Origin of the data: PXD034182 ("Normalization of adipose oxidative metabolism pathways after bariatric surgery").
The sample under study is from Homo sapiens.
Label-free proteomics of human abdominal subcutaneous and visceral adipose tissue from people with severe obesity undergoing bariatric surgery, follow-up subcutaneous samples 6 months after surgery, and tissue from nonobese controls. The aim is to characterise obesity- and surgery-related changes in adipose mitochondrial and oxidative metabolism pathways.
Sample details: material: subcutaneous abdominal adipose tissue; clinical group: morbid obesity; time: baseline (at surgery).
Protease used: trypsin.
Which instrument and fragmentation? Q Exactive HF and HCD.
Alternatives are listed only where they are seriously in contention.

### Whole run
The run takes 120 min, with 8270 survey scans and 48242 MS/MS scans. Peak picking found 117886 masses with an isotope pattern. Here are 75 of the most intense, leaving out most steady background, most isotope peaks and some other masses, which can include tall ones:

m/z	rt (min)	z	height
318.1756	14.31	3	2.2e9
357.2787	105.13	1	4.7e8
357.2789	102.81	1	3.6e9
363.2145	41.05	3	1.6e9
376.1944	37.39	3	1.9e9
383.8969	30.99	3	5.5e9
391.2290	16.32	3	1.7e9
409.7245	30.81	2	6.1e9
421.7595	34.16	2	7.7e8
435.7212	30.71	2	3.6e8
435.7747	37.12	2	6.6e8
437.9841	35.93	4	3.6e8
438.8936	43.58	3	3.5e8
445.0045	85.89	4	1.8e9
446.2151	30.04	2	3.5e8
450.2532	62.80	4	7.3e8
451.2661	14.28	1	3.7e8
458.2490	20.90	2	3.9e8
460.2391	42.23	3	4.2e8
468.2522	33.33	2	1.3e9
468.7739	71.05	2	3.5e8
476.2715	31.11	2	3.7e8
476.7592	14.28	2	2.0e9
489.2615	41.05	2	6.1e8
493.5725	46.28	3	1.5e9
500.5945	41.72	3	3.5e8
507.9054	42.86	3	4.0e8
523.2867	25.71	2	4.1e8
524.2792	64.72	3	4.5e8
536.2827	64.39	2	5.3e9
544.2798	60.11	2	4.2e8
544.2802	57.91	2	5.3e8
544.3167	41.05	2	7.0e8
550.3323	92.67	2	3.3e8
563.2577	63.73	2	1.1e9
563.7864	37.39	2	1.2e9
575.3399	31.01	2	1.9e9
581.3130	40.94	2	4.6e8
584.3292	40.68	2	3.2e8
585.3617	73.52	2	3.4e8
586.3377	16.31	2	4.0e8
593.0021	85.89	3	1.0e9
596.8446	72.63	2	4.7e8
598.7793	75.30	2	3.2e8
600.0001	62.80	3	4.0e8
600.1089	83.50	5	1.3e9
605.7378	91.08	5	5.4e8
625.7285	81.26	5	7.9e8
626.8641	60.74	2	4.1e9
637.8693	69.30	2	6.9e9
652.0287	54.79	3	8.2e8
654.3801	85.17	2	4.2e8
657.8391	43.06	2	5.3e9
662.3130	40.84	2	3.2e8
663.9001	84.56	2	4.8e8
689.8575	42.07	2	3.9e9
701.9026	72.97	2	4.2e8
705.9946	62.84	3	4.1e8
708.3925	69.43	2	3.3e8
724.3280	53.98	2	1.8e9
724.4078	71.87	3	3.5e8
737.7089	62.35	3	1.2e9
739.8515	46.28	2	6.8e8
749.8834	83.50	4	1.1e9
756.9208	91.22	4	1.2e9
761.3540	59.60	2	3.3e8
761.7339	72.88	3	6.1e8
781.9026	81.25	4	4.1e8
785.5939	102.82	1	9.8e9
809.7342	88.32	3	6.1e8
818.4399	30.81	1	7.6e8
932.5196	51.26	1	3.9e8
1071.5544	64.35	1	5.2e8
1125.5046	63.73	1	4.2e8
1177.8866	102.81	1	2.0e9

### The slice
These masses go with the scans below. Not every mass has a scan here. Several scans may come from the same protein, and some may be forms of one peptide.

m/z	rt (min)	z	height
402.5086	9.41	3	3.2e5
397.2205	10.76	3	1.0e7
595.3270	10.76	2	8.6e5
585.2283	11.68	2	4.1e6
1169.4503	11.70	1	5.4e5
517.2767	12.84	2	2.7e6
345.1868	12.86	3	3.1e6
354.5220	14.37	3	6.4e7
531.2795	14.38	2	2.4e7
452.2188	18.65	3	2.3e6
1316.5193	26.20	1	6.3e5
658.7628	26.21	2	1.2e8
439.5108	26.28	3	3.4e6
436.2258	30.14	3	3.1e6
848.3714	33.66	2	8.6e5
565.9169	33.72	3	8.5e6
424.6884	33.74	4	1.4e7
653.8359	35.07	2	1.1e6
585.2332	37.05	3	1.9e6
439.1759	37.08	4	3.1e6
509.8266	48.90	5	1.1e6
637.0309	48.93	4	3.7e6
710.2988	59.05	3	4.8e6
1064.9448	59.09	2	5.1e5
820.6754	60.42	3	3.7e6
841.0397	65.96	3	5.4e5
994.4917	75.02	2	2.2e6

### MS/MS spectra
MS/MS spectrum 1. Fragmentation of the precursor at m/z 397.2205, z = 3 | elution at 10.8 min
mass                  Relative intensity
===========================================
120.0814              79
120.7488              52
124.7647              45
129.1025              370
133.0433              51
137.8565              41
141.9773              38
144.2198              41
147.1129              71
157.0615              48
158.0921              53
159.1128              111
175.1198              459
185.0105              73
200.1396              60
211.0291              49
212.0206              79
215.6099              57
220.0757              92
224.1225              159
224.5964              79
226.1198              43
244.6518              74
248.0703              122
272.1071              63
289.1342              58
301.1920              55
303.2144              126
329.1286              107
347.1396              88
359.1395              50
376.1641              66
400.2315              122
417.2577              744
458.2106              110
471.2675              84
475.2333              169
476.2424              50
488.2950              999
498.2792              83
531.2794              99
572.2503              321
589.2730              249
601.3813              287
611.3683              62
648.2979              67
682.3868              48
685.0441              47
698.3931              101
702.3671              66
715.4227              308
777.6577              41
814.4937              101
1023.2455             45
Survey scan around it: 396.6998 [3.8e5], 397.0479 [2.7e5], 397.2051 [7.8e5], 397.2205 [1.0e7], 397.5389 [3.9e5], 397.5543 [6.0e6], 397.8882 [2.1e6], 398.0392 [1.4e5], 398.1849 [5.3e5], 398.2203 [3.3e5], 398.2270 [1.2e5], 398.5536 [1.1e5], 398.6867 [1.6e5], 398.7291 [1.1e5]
Rank 1: KC[Carbamidomethyl]SVNLANKR, secure, 99%
Protein: Isoform 1 of Four and a half LIM domains protein 1 (FHL1, Q13642-1) (or a close relative)
Annotation: {"175.1198": "y1 +R", "303.2144": "y2 +K", "417.2577": "y3 +N", "488.2950": "y4 +A", "244.6518": "y4²⁺", "601.3813": "y5 +L", "301.1920": "y5²⁺", "715.4227": "y6 +N", "814.4937": "y7 +V", "531.2794": "y9²⁺ +C[Carbamidomethyl]S", "289.1342": "b2 +KC[Carbamidomethyl]", "376.1641": "b3 +S", "475.2333": "b4 +V", "589.2730": "b5 +N", "702.3671": "b6 +L", "158.0921": "y1-NH3", "400.2315": "y3-NH3", "471.2675": "y4-NH3", "698.3931": "y6-NH3", "272.1071": "b2-NH3", "359.1395": "b3-NH3", "458.2106": "b4-NH3", "572.2503": "b5-NH3", "220.0757": "internal C[Carbamidomethyl]S-CO", "248.0703": "internal C[Carbamidomethyl]S", "329.1286": "internal C[Carbamidomethyl]SV-H2O", "347.1396": "internal C[Carbamidomethyl]SV", "133.0433": "immonium C(cam)"}

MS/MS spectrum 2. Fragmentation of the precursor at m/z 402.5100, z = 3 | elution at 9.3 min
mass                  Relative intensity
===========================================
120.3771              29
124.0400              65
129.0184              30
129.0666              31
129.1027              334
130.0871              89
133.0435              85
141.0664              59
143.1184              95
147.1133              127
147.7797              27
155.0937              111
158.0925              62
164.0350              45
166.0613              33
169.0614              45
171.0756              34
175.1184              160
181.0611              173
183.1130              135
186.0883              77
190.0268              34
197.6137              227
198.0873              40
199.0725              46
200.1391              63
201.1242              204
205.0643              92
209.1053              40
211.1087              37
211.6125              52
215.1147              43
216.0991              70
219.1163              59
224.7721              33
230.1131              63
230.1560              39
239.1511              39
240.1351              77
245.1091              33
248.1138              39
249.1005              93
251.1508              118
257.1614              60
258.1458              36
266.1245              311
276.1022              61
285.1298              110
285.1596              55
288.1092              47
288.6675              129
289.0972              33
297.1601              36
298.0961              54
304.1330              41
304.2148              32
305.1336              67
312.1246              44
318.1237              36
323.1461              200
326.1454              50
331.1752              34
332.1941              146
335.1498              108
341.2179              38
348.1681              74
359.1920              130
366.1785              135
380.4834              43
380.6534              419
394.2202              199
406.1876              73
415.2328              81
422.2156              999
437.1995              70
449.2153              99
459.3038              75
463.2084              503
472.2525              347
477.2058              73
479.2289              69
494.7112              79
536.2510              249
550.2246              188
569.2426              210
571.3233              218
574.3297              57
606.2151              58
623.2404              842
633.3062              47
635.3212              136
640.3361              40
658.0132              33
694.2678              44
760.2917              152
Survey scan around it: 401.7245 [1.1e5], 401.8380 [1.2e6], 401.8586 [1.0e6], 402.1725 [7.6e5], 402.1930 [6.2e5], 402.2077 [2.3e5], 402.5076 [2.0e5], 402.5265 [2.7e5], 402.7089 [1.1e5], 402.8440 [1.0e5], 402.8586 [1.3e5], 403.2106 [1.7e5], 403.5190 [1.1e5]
Rank 1: SLGSTHC[Carbamidomethyl]QC[Carbamidomethyl]R, uncertain, 55% / SLGSTC[Carbamidomethyl]HQC[Carbamidomethyl]R, outside chance, 20% / none of these, outside chance, 25%
These differ by one swap of neighbours.
Annotation for the leading candidate: {"175.1184": "y1 +R", "335.1498": "y2 +C[Carbamidomethyl]", "463.2084": "y3 +Q", "623.2404": "y4 +C[Carbamidomethyl]", "312.1246": "y4²⁺", "760.2917": "y5 +H", "380.6534": "y5²⁺", "201.1242": "b2 +SL", "258.1458": "b3 +G", "158.0925": "y1-NH3", "318.1237": "y2-NH3", "606.2151": "y4-NH3", "183.1130": "b2-H2O", "240.1351": "b3-H2O", "326.1454": "internal STH", "359.1920": "internal LGST", "133.0435": "immonium C(cam)"}

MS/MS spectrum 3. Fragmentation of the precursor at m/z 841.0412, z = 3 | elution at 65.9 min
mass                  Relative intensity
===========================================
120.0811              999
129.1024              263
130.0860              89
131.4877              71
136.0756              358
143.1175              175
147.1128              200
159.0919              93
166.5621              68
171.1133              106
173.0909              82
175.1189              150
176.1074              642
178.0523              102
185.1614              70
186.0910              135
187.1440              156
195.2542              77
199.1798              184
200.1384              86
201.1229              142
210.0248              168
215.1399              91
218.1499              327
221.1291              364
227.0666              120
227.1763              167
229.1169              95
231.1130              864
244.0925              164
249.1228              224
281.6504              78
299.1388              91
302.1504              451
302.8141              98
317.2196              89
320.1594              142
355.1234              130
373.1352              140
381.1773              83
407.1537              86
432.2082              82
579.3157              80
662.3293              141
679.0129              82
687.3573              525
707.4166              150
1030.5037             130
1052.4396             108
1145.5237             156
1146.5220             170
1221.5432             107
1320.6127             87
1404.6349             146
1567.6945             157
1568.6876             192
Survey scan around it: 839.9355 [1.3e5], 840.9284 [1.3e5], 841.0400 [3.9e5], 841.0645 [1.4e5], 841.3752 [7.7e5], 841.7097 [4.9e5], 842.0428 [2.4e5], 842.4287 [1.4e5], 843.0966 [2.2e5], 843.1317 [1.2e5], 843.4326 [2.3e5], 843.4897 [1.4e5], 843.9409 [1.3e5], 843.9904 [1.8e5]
Rank 1: FTAVEDQYYC[Carbamidomethyl]VDC[Carbamidomethyl]YKN[Deamidated]FVAK, probable, 95%
Protein: Isoform 1 of Four and a half LIM domains protein 1 (FHL1, Q13642-1) (or a close relative)
Annotation: {"147.1128": "y1 +K", "218.1499": "y2 +A", "317.2196": "y3 +V", "579.3157": "y5 +N[Deamidated]F", "707.4166": "y6 +K", "1030.5037": "y8 +C[Carbamidomethyl]Y", "1145.5237": "y9 +D", "1404.6349": "y11 +C[Carbamidomethyl]V", "1567.6945": "y12 +Y", "249.1228": "b2 +FT", "320.1594": "b3 +A", "129.1024": "y1-H2O", "130.0860": "y1-NH3", "200.1384": "y2-H2O", "201.1229": "y2-NH3", "281.6504": "y5-NH3²⁺", "231.1130": "b2-H2O", "302.1504": "b3-H2O", "221.1291": "a2", "143.1175": "internal AV-CO", "171.1133": "internal AV", "173.0909": "internal TA", "229.1169": "internal VE", "244.0925": "internal DQ", "355.1234": "internal EDQ-H2O", "373.1352": "internal EDQ", "407.1537": "internal DQY", "120.0811": "immonium F", "136.0756": "immonium Y", "1146.5220": "y9+i", "1568.6876": "y12+i"}

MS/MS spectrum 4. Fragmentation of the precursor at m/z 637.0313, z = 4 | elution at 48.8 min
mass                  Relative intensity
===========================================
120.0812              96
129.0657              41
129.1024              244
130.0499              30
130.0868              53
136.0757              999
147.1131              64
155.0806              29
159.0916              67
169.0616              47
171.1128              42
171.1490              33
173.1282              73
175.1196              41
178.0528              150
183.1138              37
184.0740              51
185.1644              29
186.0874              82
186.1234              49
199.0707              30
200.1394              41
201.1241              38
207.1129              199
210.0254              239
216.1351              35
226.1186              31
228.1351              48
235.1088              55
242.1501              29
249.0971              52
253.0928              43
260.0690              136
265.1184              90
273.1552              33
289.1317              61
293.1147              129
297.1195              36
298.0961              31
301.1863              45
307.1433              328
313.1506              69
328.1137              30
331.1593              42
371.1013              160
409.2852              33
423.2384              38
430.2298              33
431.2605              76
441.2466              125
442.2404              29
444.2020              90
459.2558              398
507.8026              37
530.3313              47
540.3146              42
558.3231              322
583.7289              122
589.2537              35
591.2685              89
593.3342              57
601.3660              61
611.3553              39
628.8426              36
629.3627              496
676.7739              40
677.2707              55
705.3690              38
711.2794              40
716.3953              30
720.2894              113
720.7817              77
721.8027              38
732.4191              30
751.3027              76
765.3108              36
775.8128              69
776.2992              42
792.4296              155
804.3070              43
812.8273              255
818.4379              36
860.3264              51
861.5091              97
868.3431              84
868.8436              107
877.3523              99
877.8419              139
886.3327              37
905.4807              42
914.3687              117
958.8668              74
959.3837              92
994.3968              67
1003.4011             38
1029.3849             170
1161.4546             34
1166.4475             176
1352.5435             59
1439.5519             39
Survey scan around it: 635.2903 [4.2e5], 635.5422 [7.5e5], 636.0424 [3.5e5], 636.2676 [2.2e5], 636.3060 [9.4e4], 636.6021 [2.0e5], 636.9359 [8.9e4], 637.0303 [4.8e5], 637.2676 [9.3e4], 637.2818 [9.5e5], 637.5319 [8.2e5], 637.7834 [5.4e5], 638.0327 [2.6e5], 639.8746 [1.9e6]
Rank 1: KGSSVVAYEGQSWHDYC[Carbamidomethyl]FHC[Carbamidomethyl]K, secure, 99%
Protein: Isoform 1 of Four and a half LIM domains protein 1 (FHL1, Q13642-1) (or a close relative)
Annotation: {"147.1131": "y1 +K", "307.1433": "y2 +C[Carbamidomethyl]", "444.2020": "y3 +H", "591.2685": "y4 +F", "751.3027": "y5 +C[Carbamidomethyl]", "914.3687": "y6 +Y", "1029.3849": "y7 +D", "1166.4475": "y8 +H", "583.7289": "y8²⁺", "1352.5435": "y9 +W", "676.7739": "y9²⁺", "1439.5519": "y10 +S", "720.2894": "y10²⁺", "812.8273": "y12²⁺ +GQ", "877.3523": "y13²⁺ +E", "958.8668": "y14²⁺ +Y", "994.3968": "y15²⁺ +A", "186.1234": "b2 +KG", "273.1552": "b3 +S", "459.2558": "b5 +SV", "558.3231": "b6 +V", "629.3627": "b7 +A", "792.4296": "b8 +Y", "129.1024": "y1-H2O", "130.0868": "y1-NH3", "289.1317": "y2-H2O", "711.2794": "y10-H2O²⁺", "775.8128": "y11-NH3²⁺", "804.3070": "y12-NH3²⁺", "868.3431": "y13-H2O²⁺", "868.8436": "y13-NH3²⁺", "441.2466": "b5-H2O", "540.3146": "b6-H2O", "611.3553": "b7-H2O", "431.2605": "a5", "530.3313": "a6", "601.3660": "a7", "171.1128": "internal VA", "186.0874": "internal GQ", "207.1129": "internal AY-CO", "235.1088": "internal AY", "253.0928": "internal HD", "265.1184": "internal YE-CO", "293.1147": "internal YE", "298.0961": "internal HC[Carbamidomethyl]", "331.1593": "internal GSSV", "120.0812": "immonium F", "136.0757": "immonium Y", "159.0916": "immonium W", "677.2707": "y9²⁺+i"}

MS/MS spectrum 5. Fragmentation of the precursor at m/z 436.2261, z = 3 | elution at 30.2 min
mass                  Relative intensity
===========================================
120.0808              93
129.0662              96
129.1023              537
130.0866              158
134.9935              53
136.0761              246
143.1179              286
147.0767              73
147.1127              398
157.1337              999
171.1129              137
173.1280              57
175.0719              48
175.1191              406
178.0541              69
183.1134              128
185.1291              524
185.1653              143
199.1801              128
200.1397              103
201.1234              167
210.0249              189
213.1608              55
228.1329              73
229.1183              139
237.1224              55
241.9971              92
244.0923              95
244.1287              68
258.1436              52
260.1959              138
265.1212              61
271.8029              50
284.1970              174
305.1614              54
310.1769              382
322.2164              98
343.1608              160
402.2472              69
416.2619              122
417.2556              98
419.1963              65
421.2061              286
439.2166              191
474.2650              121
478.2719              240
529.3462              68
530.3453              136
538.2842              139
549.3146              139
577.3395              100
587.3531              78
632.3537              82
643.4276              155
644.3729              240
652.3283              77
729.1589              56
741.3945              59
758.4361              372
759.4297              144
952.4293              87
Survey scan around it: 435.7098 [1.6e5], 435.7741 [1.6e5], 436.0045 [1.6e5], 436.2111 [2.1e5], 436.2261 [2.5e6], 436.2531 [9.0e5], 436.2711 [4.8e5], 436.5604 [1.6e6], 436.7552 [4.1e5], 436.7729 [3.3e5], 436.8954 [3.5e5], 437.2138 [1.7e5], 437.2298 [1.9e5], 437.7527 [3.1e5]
Rank 1: AIVAGDQNVEYK, secure, 99%
Protein: Isoform 1 of Four and a half LIM domains protein 1 (FHL1, Q13642-1) (or a close relative)
Annotation: {"147.1127": "y1 +K", "310.1769": "y2 +Y", "439.2166": "y3 +E", "538.2842": "y4 +V", "652.3283": "y5 +N", "952.4293": "y8 +GDQ", "185.1291": "b2 +AI", "284.1970": "b3 +V", "129.1023": "y1-H2O", "130.0866": "y1-NH3", "147.0767": "y2-NH3²⁺", "421.2061": "y3-H2O", "157.1337": "a2", "228.1329": "internal VAG", "244.0923": "internal AGD", "343.1608": "internal NVE", "136.0761": "immonium Y"}

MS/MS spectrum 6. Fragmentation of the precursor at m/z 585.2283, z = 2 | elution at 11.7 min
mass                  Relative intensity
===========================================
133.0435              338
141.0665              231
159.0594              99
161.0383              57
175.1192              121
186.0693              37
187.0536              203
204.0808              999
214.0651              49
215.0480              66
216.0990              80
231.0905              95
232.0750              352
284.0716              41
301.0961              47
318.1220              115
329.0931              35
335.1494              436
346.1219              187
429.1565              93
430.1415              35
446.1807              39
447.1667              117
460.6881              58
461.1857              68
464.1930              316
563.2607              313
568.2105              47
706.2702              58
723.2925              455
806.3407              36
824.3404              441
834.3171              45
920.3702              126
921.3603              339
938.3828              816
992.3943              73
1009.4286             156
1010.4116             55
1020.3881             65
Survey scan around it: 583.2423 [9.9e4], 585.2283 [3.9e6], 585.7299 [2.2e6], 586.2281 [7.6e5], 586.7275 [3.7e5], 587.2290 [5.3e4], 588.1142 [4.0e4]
Rank 1: C[Carbamidomethyl]ANTC[Carbamidomethyl]VEC[Carbamidomethyl]R, secure, 99%
Protein: Isoform 1 of Four and a half LIM domains protein 1 (FHL1, Q13642-1) (or a close relative)
Annotation: {"175.1192": "y1 +R", "335.1494": "y2 +C[Carbamidomethyl]", "464.1930": "y3 +E", "563.2607": "y4 +V", "723.2925": "y5 +C[Carbamidomethyl]", "824.3404": "y6 +T", "938.3828": "y7 +N", "1009.4286": "y8 +A", "232.0750": "b2 +C[Carbamidomethyl]A", "346.1219": "b3 +N", "447.1667": "b4 +T", "706.2702": "b6 +C[Carbamidomethyl]V", "446.1807": "y3-H2O", "920.3702": "y7-H2O", "921.3603": "y7-NH3", "460.6881": "y7-H2O²⁺", "461.1857": "y7-NH3²⁺", "992.3943": "y8-NH3", "214.0651": "b2-H2O", "329.0931": "b3-NH3", "429.1565": "b4-H2O", "430.1415": "b4-NH3", "133.0435": "a1", "204.0808": "a2", "318.1220": "a3", "216.0990": "internal NT"}

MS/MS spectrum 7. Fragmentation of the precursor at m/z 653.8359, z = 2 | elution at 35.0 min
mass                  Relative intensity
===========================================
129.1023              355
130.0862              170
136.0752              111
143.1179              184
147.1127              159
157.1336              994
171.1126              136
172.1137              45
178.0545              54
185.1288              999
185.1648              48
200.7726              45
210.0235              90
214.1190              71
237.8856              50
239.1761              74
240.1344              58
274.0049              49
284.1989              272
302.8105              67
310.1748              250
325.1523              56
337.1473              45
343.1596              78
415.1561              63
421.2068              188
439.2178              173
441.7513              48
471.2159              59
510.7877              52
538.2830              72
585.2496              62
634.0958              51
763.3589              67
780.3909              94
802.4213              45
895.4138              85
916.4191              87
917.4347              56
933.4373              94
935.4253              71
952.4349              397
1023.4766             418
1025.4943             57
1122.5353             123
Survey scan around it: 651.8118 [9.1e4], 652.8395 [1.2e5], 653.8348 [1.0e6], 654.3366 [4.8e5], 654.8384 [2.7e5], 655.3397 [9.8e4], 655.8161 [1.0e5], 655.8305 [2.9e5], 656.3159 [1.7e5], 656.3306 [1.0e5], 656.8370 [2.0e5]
The same neutral mass as scan 5, in a different charge state, but 5 min later. Recurring here: scan 5's b2, b3, y1, y2, y3, y4 and y8.
Rank 1: AIVAGDQNVEYK, secure, 99%
Protein: Isoform 1 of Four and a half LIM domains protein 1 (FHL1, Q13642-1) (or a close relative)
Annotation: {"147.1127": "y1 +K", "310.1748": "y2 +Y", "439.2178": "y3 +E", "538.2830": "y4 +V", "780.3909": "y6 +QN", "895.4138": "y7 +D", "952.4349": "y8 +G", "1023.4766": "y9 +A", "1122.5353": "y10 +V", "185.1288": "b2 +AI", "284.1989": "b3 +V", "129.1023": "y1-H2O", "130.0862": "y1-NH3", "421.2068": "y3-H2O", "763.3589": "y6-NH3", "935.4253": "y8-NH3", "157.1336": "a2", "143.1179": "internal VA-CO", "171.1126": "internal VA", "214.1190": "internal NV", "325.1523": "internal NVE-H2O", "343.1596": "internal NVE", "415.1561": "internal GDQN", "471.2159": "internal QNVE", "136.0752": "immonium Y", "172.1137": "internal VA+i"}

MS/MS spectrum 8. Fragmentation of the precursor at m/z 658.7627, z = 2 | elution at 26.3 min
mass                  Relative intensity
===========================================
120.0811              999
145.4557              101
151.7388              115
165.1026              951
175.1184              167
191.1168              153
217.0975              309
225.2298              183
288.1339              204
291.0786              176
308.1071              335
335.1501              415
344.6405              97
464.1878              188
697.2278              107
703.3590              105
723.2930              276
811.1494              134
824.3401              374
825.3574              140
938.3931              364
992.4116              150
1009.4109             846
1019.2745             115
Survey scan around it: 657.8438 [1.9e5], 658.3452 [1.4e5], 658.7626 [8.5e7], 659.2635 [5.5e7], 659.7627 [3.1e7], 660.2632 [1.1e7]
Compared with scan 6, the neutral mass is about 147.07 Da heavier. Shared peaks include that scan's y1, y2, y3, y5, y6, y7 and y8.
Rank 1: FC[Carbamidomethyl]ANTC[Carbamidomethyl]VEC[Carbamidomethyl]R, secure, 99%
Protein: Isoform 1 of Four and a half LIM domains protein 1 (FHL1, Q13642-1) (or a close relative)
Annotation: {"175.1184": "y1 +R", "335.1501": "y2 +C[Carbamidomethyl]", "464.1878": "y3 +E", "723.2930": "y5 +C[Carbamidomethyl]V", "824.3401": "y6 +T", "938.3931": "y7 +N", "1009.4109": "y8 +A", "308.1071": "b2 +FC[Carbamidomethyl]", "992.4116": "y8-NH3", "120.0811": "immonium F"}

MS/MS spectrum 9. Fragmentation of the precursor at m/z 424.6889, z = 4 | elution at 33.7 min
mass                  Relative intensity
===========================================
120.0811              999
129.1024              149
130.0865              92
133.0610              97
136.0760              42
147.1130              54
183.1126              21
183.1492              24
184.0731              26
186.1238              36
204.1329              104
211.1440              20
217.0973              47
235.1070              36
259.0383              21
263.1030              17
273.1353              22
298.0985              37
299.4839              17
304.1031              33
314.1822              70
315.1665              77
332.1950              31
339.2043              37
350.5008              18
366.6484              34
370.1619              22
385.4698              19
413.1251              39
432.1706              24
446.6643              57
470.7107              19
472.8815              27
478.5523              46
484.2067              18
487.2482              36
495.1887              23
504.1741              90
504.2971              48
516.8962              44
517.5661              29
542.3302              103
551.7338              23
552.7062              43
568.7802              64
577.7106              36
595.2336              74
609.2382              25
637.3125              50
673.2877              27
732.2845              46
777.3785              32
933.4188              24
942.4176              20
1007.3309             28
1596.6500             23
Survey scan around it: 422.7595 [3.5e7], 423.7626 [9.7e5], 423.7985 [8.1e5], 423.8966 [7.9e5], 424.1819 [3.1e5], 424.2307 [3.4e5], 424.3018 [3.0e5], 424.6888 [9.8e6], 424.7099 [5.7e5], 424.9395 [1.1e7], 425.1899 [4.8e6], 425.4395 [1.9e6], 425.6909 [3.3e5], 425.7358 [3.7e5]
Rank 1: FDC[Carbamidomethyl]HYC[Carbamidomethyl]RDPLQGK, secure, 99%
Protein: Isoform 1 of Four and a half LIM domains protein 1 (FHL1, Q13642-1) (or a close relative)
Annotation: {"147.1130": "y1 +K", "204.1329": "y2 +G", "332.1950": "y3 +Q", "542.3302": "y5 +PL", "487.2482": "y8²⁺ +C[Carbamidomethyl]RD", "568.7802": "y9²⁺ +Y", "637.3125": "y10²⁺ +H", "478.5523": "y11³⁺ +C[Carbamidomethyl]", "516.8962": "y12³⁺ +D", "263.1030": "b2 +FD", "577.7106": "b8²⁺", "129.1024": "y1-H2O", "130.0865": "y1-NH3", "186.1238": "y2-H2O", "314.1822": "y3-H2O", "315.1665": "y3-NH3", "235.1070": "a2", "183.1492": "internal PL-CO", "211.1440": "internal PL", "298.0985": "internal C[Carbamidomethyl]H", "339.2043": "internal PLQ", "413.1251": "internal DC[Carbamidomethyl]H", "595.2336": "internal YC[Carbamidomethyl]RD", "120.0811": "immonium F", "136.0760": "immonium Y"}

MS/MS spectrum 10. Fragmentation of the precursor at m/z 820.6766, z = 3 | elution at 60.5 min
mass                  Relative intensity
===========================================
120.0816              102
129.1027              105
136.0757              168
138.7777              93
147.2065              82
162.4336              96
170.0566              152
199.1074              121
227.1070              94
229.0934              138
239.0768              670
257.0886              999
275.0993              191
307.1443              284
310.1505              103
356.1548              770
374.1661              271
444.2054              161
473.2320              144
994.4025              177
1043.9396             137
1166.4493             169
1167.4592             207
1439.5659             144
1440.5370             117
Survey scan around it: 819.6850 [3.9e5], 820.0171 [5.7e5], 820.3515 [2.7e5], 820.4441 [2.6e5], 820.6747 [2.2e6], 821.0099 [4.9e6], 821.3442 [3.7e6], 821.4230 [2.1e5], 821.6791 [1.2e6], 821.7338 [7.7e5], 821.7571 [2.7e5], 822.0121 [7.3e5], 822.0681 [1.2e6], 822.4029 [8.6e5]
Rank 1: [Carbamyl]-GSSVVAYEGQSWHDYC[Carbamidomethyl]FHC[Carbamidomethyl]K, uncertain, 40% / none of these, uncertain, 60%
Protein: Isoform 1 of Four and a half LIM domains protein 1 (FHL1, Q13642-1) (or a close relative), if the peptide is right
Annotation: {"307.1443": "y2 +C[Carbamidomethyl]K", "444.2054": "y3 +H", "1166.4493": "y8", "1439.5659": "y10 +SW", "994.4025": "y15²⁺", "1043.9396": "y16²⁺ +V", "275.0993": "b3 +[Carbamyl]-GSS", "374.1661": "b4 +V", "473.2320": "b5 +V", "129.1027": "y1-H2O", "170.0566": "b2-H2O", "257.0886": "b3-H2O", "356.1548": "b4-H2O", "120.0816": "immonium F", "136.0757": "immonium Y", "1167.4592": "y8+i"}

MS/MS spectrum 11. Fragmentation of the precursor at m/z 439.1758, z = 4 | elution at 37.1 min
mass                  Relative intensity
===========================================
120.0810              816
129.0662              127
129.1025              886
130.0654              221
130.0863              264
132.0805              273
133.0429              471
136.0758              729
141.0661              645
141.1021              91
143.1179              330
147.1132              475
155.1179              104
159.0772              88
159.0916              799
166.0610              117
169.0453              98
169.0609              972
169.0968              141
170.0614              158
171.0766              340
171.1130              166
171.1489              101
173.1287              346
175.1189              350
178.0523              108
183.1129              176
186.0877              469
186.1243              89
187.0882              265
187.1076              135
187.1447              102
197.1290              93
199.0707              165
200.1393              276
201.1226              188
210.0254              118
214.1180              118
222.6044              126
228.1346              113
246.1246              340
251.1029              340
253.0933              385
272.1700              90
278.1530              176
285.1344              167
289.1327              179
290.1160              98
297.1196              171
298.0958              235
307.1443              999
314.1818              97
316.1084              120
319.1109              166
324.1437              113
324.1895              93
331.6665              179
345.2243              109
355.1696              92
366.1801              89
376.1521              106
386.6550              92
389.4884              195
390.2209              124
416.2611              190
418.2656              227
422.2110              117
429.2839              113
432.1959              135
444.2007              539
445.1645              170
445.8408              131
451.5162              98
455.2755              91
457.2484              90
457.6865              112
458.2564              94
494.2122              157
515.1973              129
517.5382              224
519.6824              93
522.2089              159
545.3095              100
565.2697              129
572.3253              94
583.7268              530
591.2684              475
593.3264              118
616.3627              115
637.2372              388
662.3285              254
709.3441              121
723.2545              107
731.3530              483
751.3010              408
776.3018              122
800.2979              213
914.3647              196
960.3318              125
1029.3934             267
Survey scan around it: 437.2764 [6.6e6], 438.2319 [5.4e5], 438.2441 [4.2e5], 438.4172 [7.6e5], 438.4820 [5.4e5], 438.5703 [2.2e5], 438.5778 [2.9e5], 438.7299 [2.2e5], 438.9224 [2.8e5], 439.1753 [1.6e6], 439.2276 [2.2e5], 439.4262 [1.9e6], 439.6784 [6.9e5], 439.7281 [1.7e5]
Against scan 4, the neutral mass is about 791.42 Da lighter. The peaks in common include that scan's y1, y2, y3, y4, y5, y6, y7 and y8²⁺.
Rank 1: EGQSWHDYC[Carbamidomethyl]FHC[Carbamidomethyl]K, secure, 99%
Protein: Isoform 1 of Four and a half LIM domains protein 1 (FHL1, Q13642-1) (or a close relative)
Annotation: {"147.1132": "y1 +K", "307.1443": "y2 +C[Carbamidomethyl]", "444.2007": "y3 +H", "222.6044": "y3²⁺", "591.2684": "y4 +F", "751.3010": "y5 +C[Carbamidomethyl]", "376.1521": "y5²⁺", "251.1029": "y5³⁺", "914.3647": "y6 +Y", "457.6865": "y6²⁺", "1029.3934": "y7 +D", "515.1973": "y7²⁺", "583.7268": "y8²⁺ +H", "389.4884": "y8³⁺", "451.5162": "y9³⁺ +W", "129.1025": "y1-H2O", "130.0863": "y1-NH3", "289.1327": "y2-H2O", "290.1160": "y2-NH3", "169.0609": "b2-H2O", "297.1196": "b3-H2O", "159.0772": "a2", "445.1645": "internal C[Carbamidomethyl]FH", "120.0810": "immonium F", "133.0429": "immonium C(cam)", "136.0758": "immonium Y", "159.0916": "immonium W"}

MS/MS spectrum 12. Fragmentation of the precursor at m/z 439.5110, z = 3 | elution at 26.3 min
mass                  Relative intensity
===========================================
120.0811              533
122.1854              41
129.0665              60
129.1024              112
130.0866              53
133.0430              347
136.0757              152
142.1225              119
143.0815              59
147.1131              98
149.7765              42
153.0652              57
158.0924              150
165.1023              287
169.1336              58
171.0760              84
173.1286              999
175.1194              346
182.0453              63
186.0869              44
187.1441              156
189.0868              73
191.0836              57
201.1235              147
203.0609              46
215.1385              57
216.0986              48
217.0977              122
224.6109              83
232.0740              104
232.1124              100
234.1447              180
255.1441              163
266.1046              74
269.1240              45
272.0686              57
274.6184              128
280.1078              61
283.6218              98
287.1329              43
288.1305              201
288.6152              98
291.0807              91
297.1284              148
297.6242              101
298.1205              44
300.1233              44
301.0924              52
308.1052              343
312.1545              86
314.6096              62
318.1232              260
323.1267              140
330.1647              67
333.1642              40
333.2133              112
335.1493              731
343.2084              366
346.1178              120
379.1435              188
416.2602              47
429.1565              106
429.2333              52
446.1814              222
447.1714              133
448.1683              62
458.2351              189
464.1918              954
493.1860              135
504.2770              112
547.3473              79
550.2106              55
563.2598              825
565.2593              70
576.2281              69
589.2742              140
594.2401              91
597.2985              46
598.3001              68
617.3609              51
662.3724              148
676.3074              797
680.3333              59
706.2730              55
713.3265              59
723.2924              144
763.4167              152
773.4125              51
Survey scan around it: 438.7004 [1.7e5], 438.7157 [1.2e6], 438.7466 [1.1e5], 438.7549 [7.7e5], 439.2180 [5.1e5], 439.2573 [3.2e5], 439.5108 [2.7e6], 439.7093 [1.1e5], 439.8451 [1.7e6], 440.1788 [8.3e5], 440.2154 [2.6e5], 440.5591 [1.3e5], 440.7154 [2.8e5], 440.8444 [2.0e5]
Same neutral mass as scan 8, in a different charge state and at about the same time. Shared peaks include scan 8's b2, y1, y2, y3 and y5.
Rank 1: FC[Carbamidomethyl]ANTC[Carbamidomethyl]VEC[Carbamidomethyl]R, secure, 99%
Protein: Isoform 1 of Four and a half LIM domains protein 1 (FHL1, Q13642-1) (or a close relative)
Annotation: {"175.1194": "y1 +R", "335.1493": "y2 +C[Carbamidomethyl]", "464.1918": "y3 +E", "563.2598": "y4 +V", "723.2924": "y5 +C[Carbamidomethyl]", "308.1052": "b2 +FC[Carbamidomethyl]", "379.1435": "b3 +A", "493.1860": "b4 +N", "158.0924": "y1-NH3", "318.1232": "y2-NH3", "446.1814": "y3-H2O", "576.2281": "b5-H2O", "280.1078": "a2", "269.1240": "internal ANT-H2O", "287.1329": "internal ANT", "346.1178": "internal C[Carbamidomethyl]AN", "120.0811": "immonium F", "133.0430": "immonium C(cam)"}

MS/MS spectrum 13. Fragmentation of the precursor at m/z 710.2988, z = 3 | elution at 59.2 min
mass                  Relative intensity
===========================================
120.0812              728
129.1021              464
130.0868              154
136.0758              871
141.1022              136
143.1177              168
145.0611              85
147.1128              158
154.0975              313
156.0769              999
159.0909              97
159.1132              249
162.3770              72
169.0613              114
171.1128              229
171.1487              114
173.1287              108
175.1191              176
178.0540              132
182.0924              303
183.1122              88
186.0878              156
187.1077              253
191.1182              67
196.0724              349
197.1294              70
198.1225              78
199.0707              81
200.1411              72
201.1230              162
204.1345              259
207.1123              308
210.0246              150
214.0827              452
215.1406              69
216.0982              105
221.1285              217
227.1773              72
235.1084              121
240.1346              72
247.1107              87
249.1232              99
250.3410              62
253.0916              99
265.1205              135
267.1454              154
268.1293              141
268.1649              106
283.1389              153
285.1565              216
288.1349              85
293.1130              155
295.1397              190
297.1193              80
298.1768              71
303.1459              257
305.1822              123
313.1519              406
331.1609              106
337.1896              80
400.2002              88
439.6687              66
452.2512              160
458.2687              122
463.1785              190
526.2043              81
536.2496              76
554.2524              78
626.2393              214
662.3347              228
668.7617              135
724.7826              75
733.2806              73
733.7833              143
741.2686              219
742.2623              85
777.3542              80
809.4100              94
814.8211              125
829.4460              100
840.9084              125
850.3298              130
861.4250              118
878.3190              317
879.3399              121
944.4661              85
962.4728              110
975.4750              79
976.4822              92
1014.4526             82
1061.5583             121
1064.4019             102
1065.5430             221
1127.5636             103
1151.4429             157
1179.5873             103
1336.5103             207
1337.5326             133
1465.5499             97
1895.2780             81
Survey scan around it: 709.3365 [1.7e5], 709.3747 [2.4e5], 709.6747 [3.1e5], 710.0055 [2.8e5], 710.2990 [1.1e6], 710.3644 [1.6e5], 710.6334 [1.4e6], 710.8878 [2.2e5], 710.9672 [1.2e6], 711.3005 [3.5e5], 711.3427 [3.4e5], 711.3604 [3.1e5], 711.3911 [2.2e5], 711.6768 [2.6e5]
Rank 1: GSSVVAYEGQSWHDYC[Carbamidomethyl]FH, secure, 99%
Protein: Isoform 1 of Four and a half LIM domains protein 1 (FHL1, Q13642-1) (or a close relative)
Annotation: {"156.0769": "y1 +H", "303.1459": "y2 +F", "463.1785": "y3 +C[Carbamidomethyl]", "626.2393": "y4 +Y", "741.2686": "y5 +D", "878.3190": "y6 +H", "439.6687": "y6²⁺", "1064.4019": "y7 +W", "1151.4429": "y8 +S", "1336.5103": "y10 +GQ", "668.7617": "y10²⁺", "1465.5499": "y11 +E", "733.2806": "y11²⁺", "814.8211": "y12²⁺ +Y", "850.3298": "y13²⁺ +A", "145.0611": "b2 +GS", "331.1609": "b4 +SV", "724.7826": "y11-NH3²⁺", "214.0827": "b3-H2O", "313.1519": "b4-H2O", "526.2043": "internal SWHD", "120.0812": "immonium F", "136.0758": "immonium Y", "159.0909": "immonium W"}

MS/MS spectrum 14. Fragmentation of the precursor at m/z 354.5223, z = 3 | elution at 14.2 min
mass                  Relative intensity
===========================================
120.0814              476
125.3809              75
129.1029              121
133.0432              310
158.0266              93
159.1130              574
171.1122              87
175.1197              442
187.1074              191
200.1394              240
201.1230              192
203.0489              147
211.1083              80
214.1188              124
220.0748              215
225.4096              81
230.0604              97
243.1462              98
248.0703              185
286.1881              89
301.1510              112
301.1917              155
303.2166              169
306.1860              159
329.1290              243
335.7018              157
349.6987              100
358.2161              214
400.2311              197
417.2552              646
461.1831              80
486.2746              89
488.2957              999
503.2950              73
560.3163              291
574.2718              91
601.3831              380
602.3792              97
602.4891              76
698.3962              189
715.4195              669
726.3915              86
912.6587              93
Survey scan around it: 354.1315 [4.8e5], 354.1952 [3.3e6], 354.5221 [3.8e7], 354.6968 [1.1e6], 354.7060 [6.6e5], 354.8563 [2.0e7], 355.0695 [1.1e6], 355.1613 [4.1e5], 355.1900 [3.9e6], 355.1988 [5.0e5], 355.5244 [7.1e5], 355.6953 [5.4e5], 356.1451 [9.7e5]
Relative to scan 1, the neutral mass is about 128.09 Da lighter. Shared peaks include that scan's y1, y2, y3, y4, y5, y5²⁺ and y6. Shifted by that mass: scan 1's b3 to 248.0703 (b2 here), b5 to 461.1831 (b4 here), b6 to 574.2718 (b5 here).
Rank 1: C[Carbamidomethyl]SVNLANKR, secure, 99%
Protein: Isoform 1 of Four and a half LIM domains protein 1 (FHL1, Q13642-1) (or a close relative)
Annotation: {"175.1197": "y1 +R", "303.2166": "y2 +K", "417.2552": "y3 +N", "488.2957": "y4 +A", "601.3831": "y5 +L", "301.1917": "y5²⁺", "715.4195": "y6 +N", "358.2161": "y6²⁺", "248.0703": "b2 +C[Carbamidomethyl]S", "461.1831": "b4 +VN", "574.2718": "b5 +L", "286.1881": "y2-NH3", "400.2311": "y3-NH3", "698.3962": "y6-NH3", "349.6987": "y6-NH3²⁺", "230.0604": "b2-H2O", "329.1290": "b3-H2O", "133.0432": "a1", "220.0748": "a2", "159.1130": "internal SV-CO", "187.1074": "internal SV", "214.1188": "internal VN", "243.1462": "internal NK", "301.1510": "internal SVN"}

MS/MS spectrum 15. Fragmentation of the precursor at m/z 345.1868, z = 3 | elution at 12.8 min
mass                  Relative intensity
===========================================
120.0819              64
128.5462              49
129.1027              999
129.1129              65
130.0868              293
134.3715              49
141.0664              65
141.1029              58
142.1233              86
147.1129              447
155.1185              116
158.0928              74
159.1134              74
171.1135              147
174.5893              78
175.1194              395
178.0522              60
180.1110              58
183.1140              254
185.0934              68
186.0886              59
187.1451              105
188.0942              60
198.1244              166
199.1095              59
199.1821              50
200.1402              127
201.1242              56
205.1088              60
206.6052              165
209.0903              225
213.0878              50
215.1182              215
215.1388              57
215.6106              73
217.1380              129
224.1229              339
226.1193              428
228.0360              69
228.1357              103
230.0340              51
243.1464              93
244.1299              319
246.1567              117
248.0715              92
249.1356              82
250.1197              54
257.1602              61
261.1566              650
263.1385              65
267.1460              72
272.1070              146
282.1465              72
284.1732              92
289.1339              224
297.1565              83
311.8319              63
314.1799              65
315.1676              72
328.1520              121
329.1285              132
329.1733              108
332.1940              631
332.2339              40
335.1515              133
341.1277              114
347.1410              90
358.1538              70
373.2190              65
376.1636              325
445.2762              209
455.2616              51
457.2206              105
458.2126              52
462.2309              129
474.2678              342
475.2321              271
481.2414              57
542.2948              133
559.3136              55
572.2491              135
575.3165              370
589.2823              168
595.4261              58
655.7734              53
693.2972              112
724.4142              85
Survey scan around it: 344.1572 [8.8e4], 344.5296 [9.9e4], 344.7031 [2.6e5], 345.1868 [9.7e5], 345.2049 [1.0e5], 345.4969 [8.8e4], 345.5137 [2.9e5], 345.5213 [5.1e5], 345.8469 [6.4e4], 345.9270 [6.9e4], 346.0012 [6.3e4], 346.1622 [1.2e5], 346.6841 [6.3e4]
Relative to scan 1, the neutral mass is about 156.10 Da lighter. Shared peaks include scan 1's b2, b3, b4 and b5. Moved by the same mass: scan 1's y2 to 147.1129 (y1 here), y3 to 261.1566 (y2 here), y4 to 332.1940 (y3 here), y5 to 445.2762 (y4 here), y6 to 559.3136 (y5 here).
Rank 1: KC[Carbamidomethyl]SVNLANK, secure, 99%
Protein: Isoform 1 of Four and a half LIM domains protein 1 (FHL1, Q13642-1) (or a close relative)
Annotation: {"147.1129": "y1 +K", "261.1566": "y2 +N", "332.1940": "y3 +A", "445.2762": "y4 +L", "559.3136": "y5 +N", "373.2190": "y7²⁺ +SV", "289.1339": "b2 +KC[Carbamidomethyl]", "376.1636": "b3 +S", "475.2321": "b4 +V", "589.2823": "b5 +N", "129.1027": "y1-H2O", "130.0868": "y1-NH3", "243.1464": "y2-H2O", "244.1299": "y2-NH3", "315.1676": "y3-NH3", "542.2948": "y5-NH3", "272.1070": "b2-NH3", "358.1538": "b3-H2O", "457.2206": "b4-H2O", "458.2126": "b4-NH3", "572.2491": "b5-NH3", "329.1285": "internal C[Carbamidomethyl]SV-H2O", "347.1410": "internal C[Carbamidomethyl]SV"}

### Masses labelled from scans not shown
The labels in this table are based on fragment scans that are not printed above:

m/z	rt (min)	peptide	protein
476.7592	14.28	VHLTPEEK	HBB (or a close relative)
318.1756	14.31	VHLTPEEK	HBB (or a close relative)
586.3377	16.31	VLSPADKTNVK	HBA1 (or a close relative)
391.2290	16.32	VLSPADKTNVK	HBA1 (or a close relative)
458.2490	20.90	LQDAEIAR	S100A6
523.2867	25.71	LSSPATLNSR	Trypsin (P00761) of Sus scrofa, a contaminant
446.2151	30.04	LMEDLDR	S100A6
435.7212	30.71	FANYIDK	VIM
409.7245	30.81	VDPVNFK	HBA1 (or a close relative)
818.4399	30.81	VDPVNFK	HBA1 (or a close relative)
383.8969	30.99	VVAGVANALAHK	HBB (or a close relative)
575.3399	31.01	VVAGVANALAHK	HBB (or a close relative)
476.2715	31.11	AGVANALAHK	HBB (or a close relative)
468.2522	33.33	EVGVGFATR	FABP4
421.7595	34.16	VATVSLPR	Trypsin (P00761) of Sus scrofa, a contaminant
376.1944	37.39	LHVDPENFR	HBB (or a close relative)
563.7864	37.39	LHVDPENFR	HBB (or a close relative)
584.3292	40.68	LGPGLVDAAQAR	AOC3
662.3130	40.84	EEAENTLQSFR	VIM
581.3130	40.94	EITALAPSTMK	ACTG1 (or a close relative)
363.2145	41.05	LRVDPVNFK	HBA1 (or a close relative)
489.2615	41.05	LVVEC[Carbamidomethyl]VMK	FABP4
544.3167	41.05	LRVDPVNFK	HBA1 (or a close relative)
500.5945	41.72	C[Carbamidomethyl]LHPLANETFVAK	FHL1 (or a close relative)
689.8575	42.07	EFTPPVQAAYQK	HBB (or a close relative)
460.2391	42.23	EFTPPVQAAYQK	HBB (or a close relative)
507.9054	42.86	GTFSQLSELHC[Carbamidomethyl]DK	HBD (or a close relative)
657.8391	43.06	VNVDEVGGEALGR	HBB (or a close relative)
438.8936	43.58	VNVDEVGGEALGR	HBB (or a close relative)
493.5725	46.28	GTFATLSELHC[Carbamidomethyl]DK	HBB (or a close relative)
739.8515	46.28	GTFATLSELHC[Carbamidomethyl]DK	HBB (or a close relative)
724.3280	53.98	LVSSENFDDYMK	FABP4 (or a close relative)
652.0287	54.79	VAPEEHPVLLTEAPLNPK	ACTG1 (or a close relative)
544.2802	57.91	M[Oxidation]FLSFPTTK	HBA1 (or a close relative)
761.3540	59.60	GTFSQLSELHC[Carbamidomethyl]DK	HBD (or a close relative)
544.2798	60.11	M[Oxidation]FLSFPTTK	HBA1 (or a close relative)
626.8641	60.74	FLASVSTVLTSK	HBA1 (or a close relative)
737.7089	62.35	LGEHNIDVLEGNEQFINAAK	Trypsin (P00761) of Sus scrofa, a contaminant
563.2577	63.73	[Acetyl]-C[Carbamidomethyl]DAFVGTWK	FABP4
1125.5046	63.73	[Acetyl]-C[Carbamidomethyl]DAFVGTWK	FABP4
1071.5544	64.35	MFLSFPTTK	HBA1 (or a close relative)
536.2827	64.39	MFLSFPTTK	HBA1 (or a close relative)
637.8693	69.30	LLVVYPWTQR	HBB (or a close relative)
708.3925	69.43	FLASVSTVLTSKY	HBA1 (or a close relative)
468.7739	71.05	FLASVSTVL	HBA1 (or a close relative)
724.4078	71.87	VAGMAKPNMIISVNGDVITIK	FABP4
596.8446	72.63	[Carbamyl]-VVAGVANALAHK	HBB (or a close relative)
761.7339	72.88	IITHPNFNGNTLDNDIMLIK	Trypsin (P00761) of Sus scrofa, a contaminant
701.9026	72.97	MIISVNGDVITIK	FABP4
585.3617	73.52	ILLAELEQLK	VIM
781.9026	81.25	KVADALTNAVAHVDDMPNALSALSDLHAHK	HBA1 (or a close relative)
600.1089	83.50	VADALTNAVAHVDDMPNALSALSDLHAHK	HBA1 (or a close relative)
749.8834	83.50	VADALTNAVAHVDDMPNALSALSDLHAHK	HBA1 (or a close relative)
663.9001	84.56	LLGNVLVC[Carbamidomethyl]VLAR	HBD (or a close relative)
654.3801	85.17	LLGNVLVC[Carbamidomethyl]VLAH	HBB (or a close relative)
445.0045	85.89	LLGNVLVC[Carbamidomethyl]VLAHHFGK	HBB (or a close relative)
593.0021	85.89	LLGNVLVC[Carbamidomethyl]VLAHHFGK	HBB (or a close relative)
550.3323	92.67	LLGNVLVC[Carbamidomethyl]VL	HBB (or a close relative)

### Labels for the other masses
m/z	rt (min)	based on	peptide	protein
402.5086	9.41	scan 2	SLGSTHC[Carbamidomethyl]QC[Carbamidomethyl]R (uncertain)	-
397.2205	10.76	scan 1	KC[Carbamidomethyl]SVNLANKR	FHL1 (or a close relative)
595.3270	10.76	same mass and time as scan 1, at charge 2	KC[Carbamidomethyl]SVNLANKR	FHL1 (or a close relative)
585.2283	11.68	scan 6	C[Carbamidomethyl]ANTC[Carbamidomethyl]VEC[Carbamidomethyl]R	FHL1 (or a close relative)
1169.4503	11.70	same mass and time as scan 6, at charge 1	C[Carbamidomethyl]ANTC[Carbamidomethyl]VEC[Carbamidomethyl]R	FHL1 (or a close relative)
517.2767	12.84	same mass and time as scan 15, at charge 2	KC[Carbamidomethyl]SVNLANK	FHL1 (or a close relative)
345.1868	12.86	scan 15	KC[Carbamidomethyl]SVNLANK	FHL1 (or a close relative)
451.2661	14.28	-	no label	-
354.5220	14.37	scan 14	C[Carbamidomethyl]SVNLANKR	FHL1 (or a close relative)
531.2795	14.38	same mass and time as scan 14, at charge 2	C[Carbamidomethyl]SVNLANKR	FHL1 (or a close relative)
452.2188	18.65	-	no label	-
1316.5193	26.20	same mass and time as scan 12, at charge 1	FC[Carbamidomethyl]ANTC[Carbamidomethyl]VEC[Carbamidomethyl]R	FHL1 (or a close relative)
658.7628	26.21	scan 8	FC[Carbamidomethyl]ANTC[Carbamidomethyl]VEC[Carbamidomethyl]R	FHL1 (or a close relative)
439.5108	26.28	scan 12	FC[Carbamidomethyl]ANTC[Carbamidomethyl]VEC[Carbamidomethyl]R	FHL1 (or a close relative)
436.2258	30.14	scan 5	AIVAGDQNVEYK	FHL1 (or a close relative)
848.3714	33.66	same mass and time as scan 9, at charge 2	FDC[Carbamidomethyl]HYC[Carbamidomethyl]RDPLQGK	FHL1 (or a close relative)
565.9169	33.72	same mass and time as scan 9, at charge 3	FDC[Carbamidomethyl]HYC[Carbamidomethyl]RDPLQGK	FHL1 (or a close relative)
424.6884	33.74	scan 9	FDC[Carbamidomethyl]HYC[Carbamidomethyl]RDPLQGK	FHL1 (or a close relative)
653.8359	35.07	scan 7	AIVAGDQNVEYK	FHL1 (or a close relative)
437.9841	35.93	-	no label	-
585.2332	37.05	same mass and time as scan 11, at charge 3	EGQSWHDYC[Carbamidomethyl]FHC[Carbamidomethyl]K	FHL1 (or a close relative)
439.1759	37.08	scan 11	EGQSWHDYC[Carbamidomethyl]FHC[Carbamidomethyl]K	FHL1 (or a close relative)
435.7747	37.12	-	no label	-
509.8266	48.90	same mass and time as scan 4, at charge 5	KGSSVVAYEGQSWHDYC[Carbamidomethyl]FHC[Carbamidomethyl]K	FHL1 (or a close relative)
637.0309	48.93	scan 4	KGSSVVAYEGQSWHDYC[Carbamidomethyl]FHC[Carbamidomethyl]K	FHL1 (or a close relative)
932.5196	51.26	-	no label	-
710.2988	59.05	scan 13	GSSVVAYEGQSWHDYC[Carbamidomethyl]FH	FHL1 (or a close relative)
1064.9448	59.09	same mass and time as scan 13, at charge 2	GSSVVAYEGQSWHDYC[Carbamidomethyl]FH	FHL1 (or a close relative)
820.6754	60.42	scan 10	[Carbamyl]-GSSVVAYEGQSWHDYC[Carbamidomethyl]FHC[Carbamidomethyl]K (only a guess)	FHL1 (or a close relative), if the peptide is right
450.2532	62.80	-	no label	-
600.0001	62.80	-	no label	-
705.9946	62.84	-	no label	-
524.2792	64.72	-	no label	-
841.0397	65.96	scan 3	FTAVEDQYYC[Carbamidomethyl]VDC[Carbamidomethyl]YKN[Deamidated]FVAK	FHL1 (or a close relative)
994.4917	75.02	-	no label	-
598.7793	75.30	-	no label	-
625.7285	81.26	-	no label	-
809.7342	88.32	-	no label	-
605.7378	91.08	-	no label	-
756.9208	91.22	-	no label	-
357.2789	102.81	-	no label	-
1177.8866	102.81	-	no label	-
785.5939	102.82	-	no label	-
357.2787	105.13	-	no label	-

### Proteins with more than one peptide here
- Scans 1, 3, 4, 5, 6, 7, 8, 9, 11, 12, 13, 14 and 15: 11 peptides of Isoform 1 of Four and a half LIM domains protein 1 (FHL1, Q13642-1). These scans cover residues 5-17, 35-44, 107-118, 200-219 and 233-263 of its 280 residues. Each could also come from a close relative. Scan 10 may belong here too.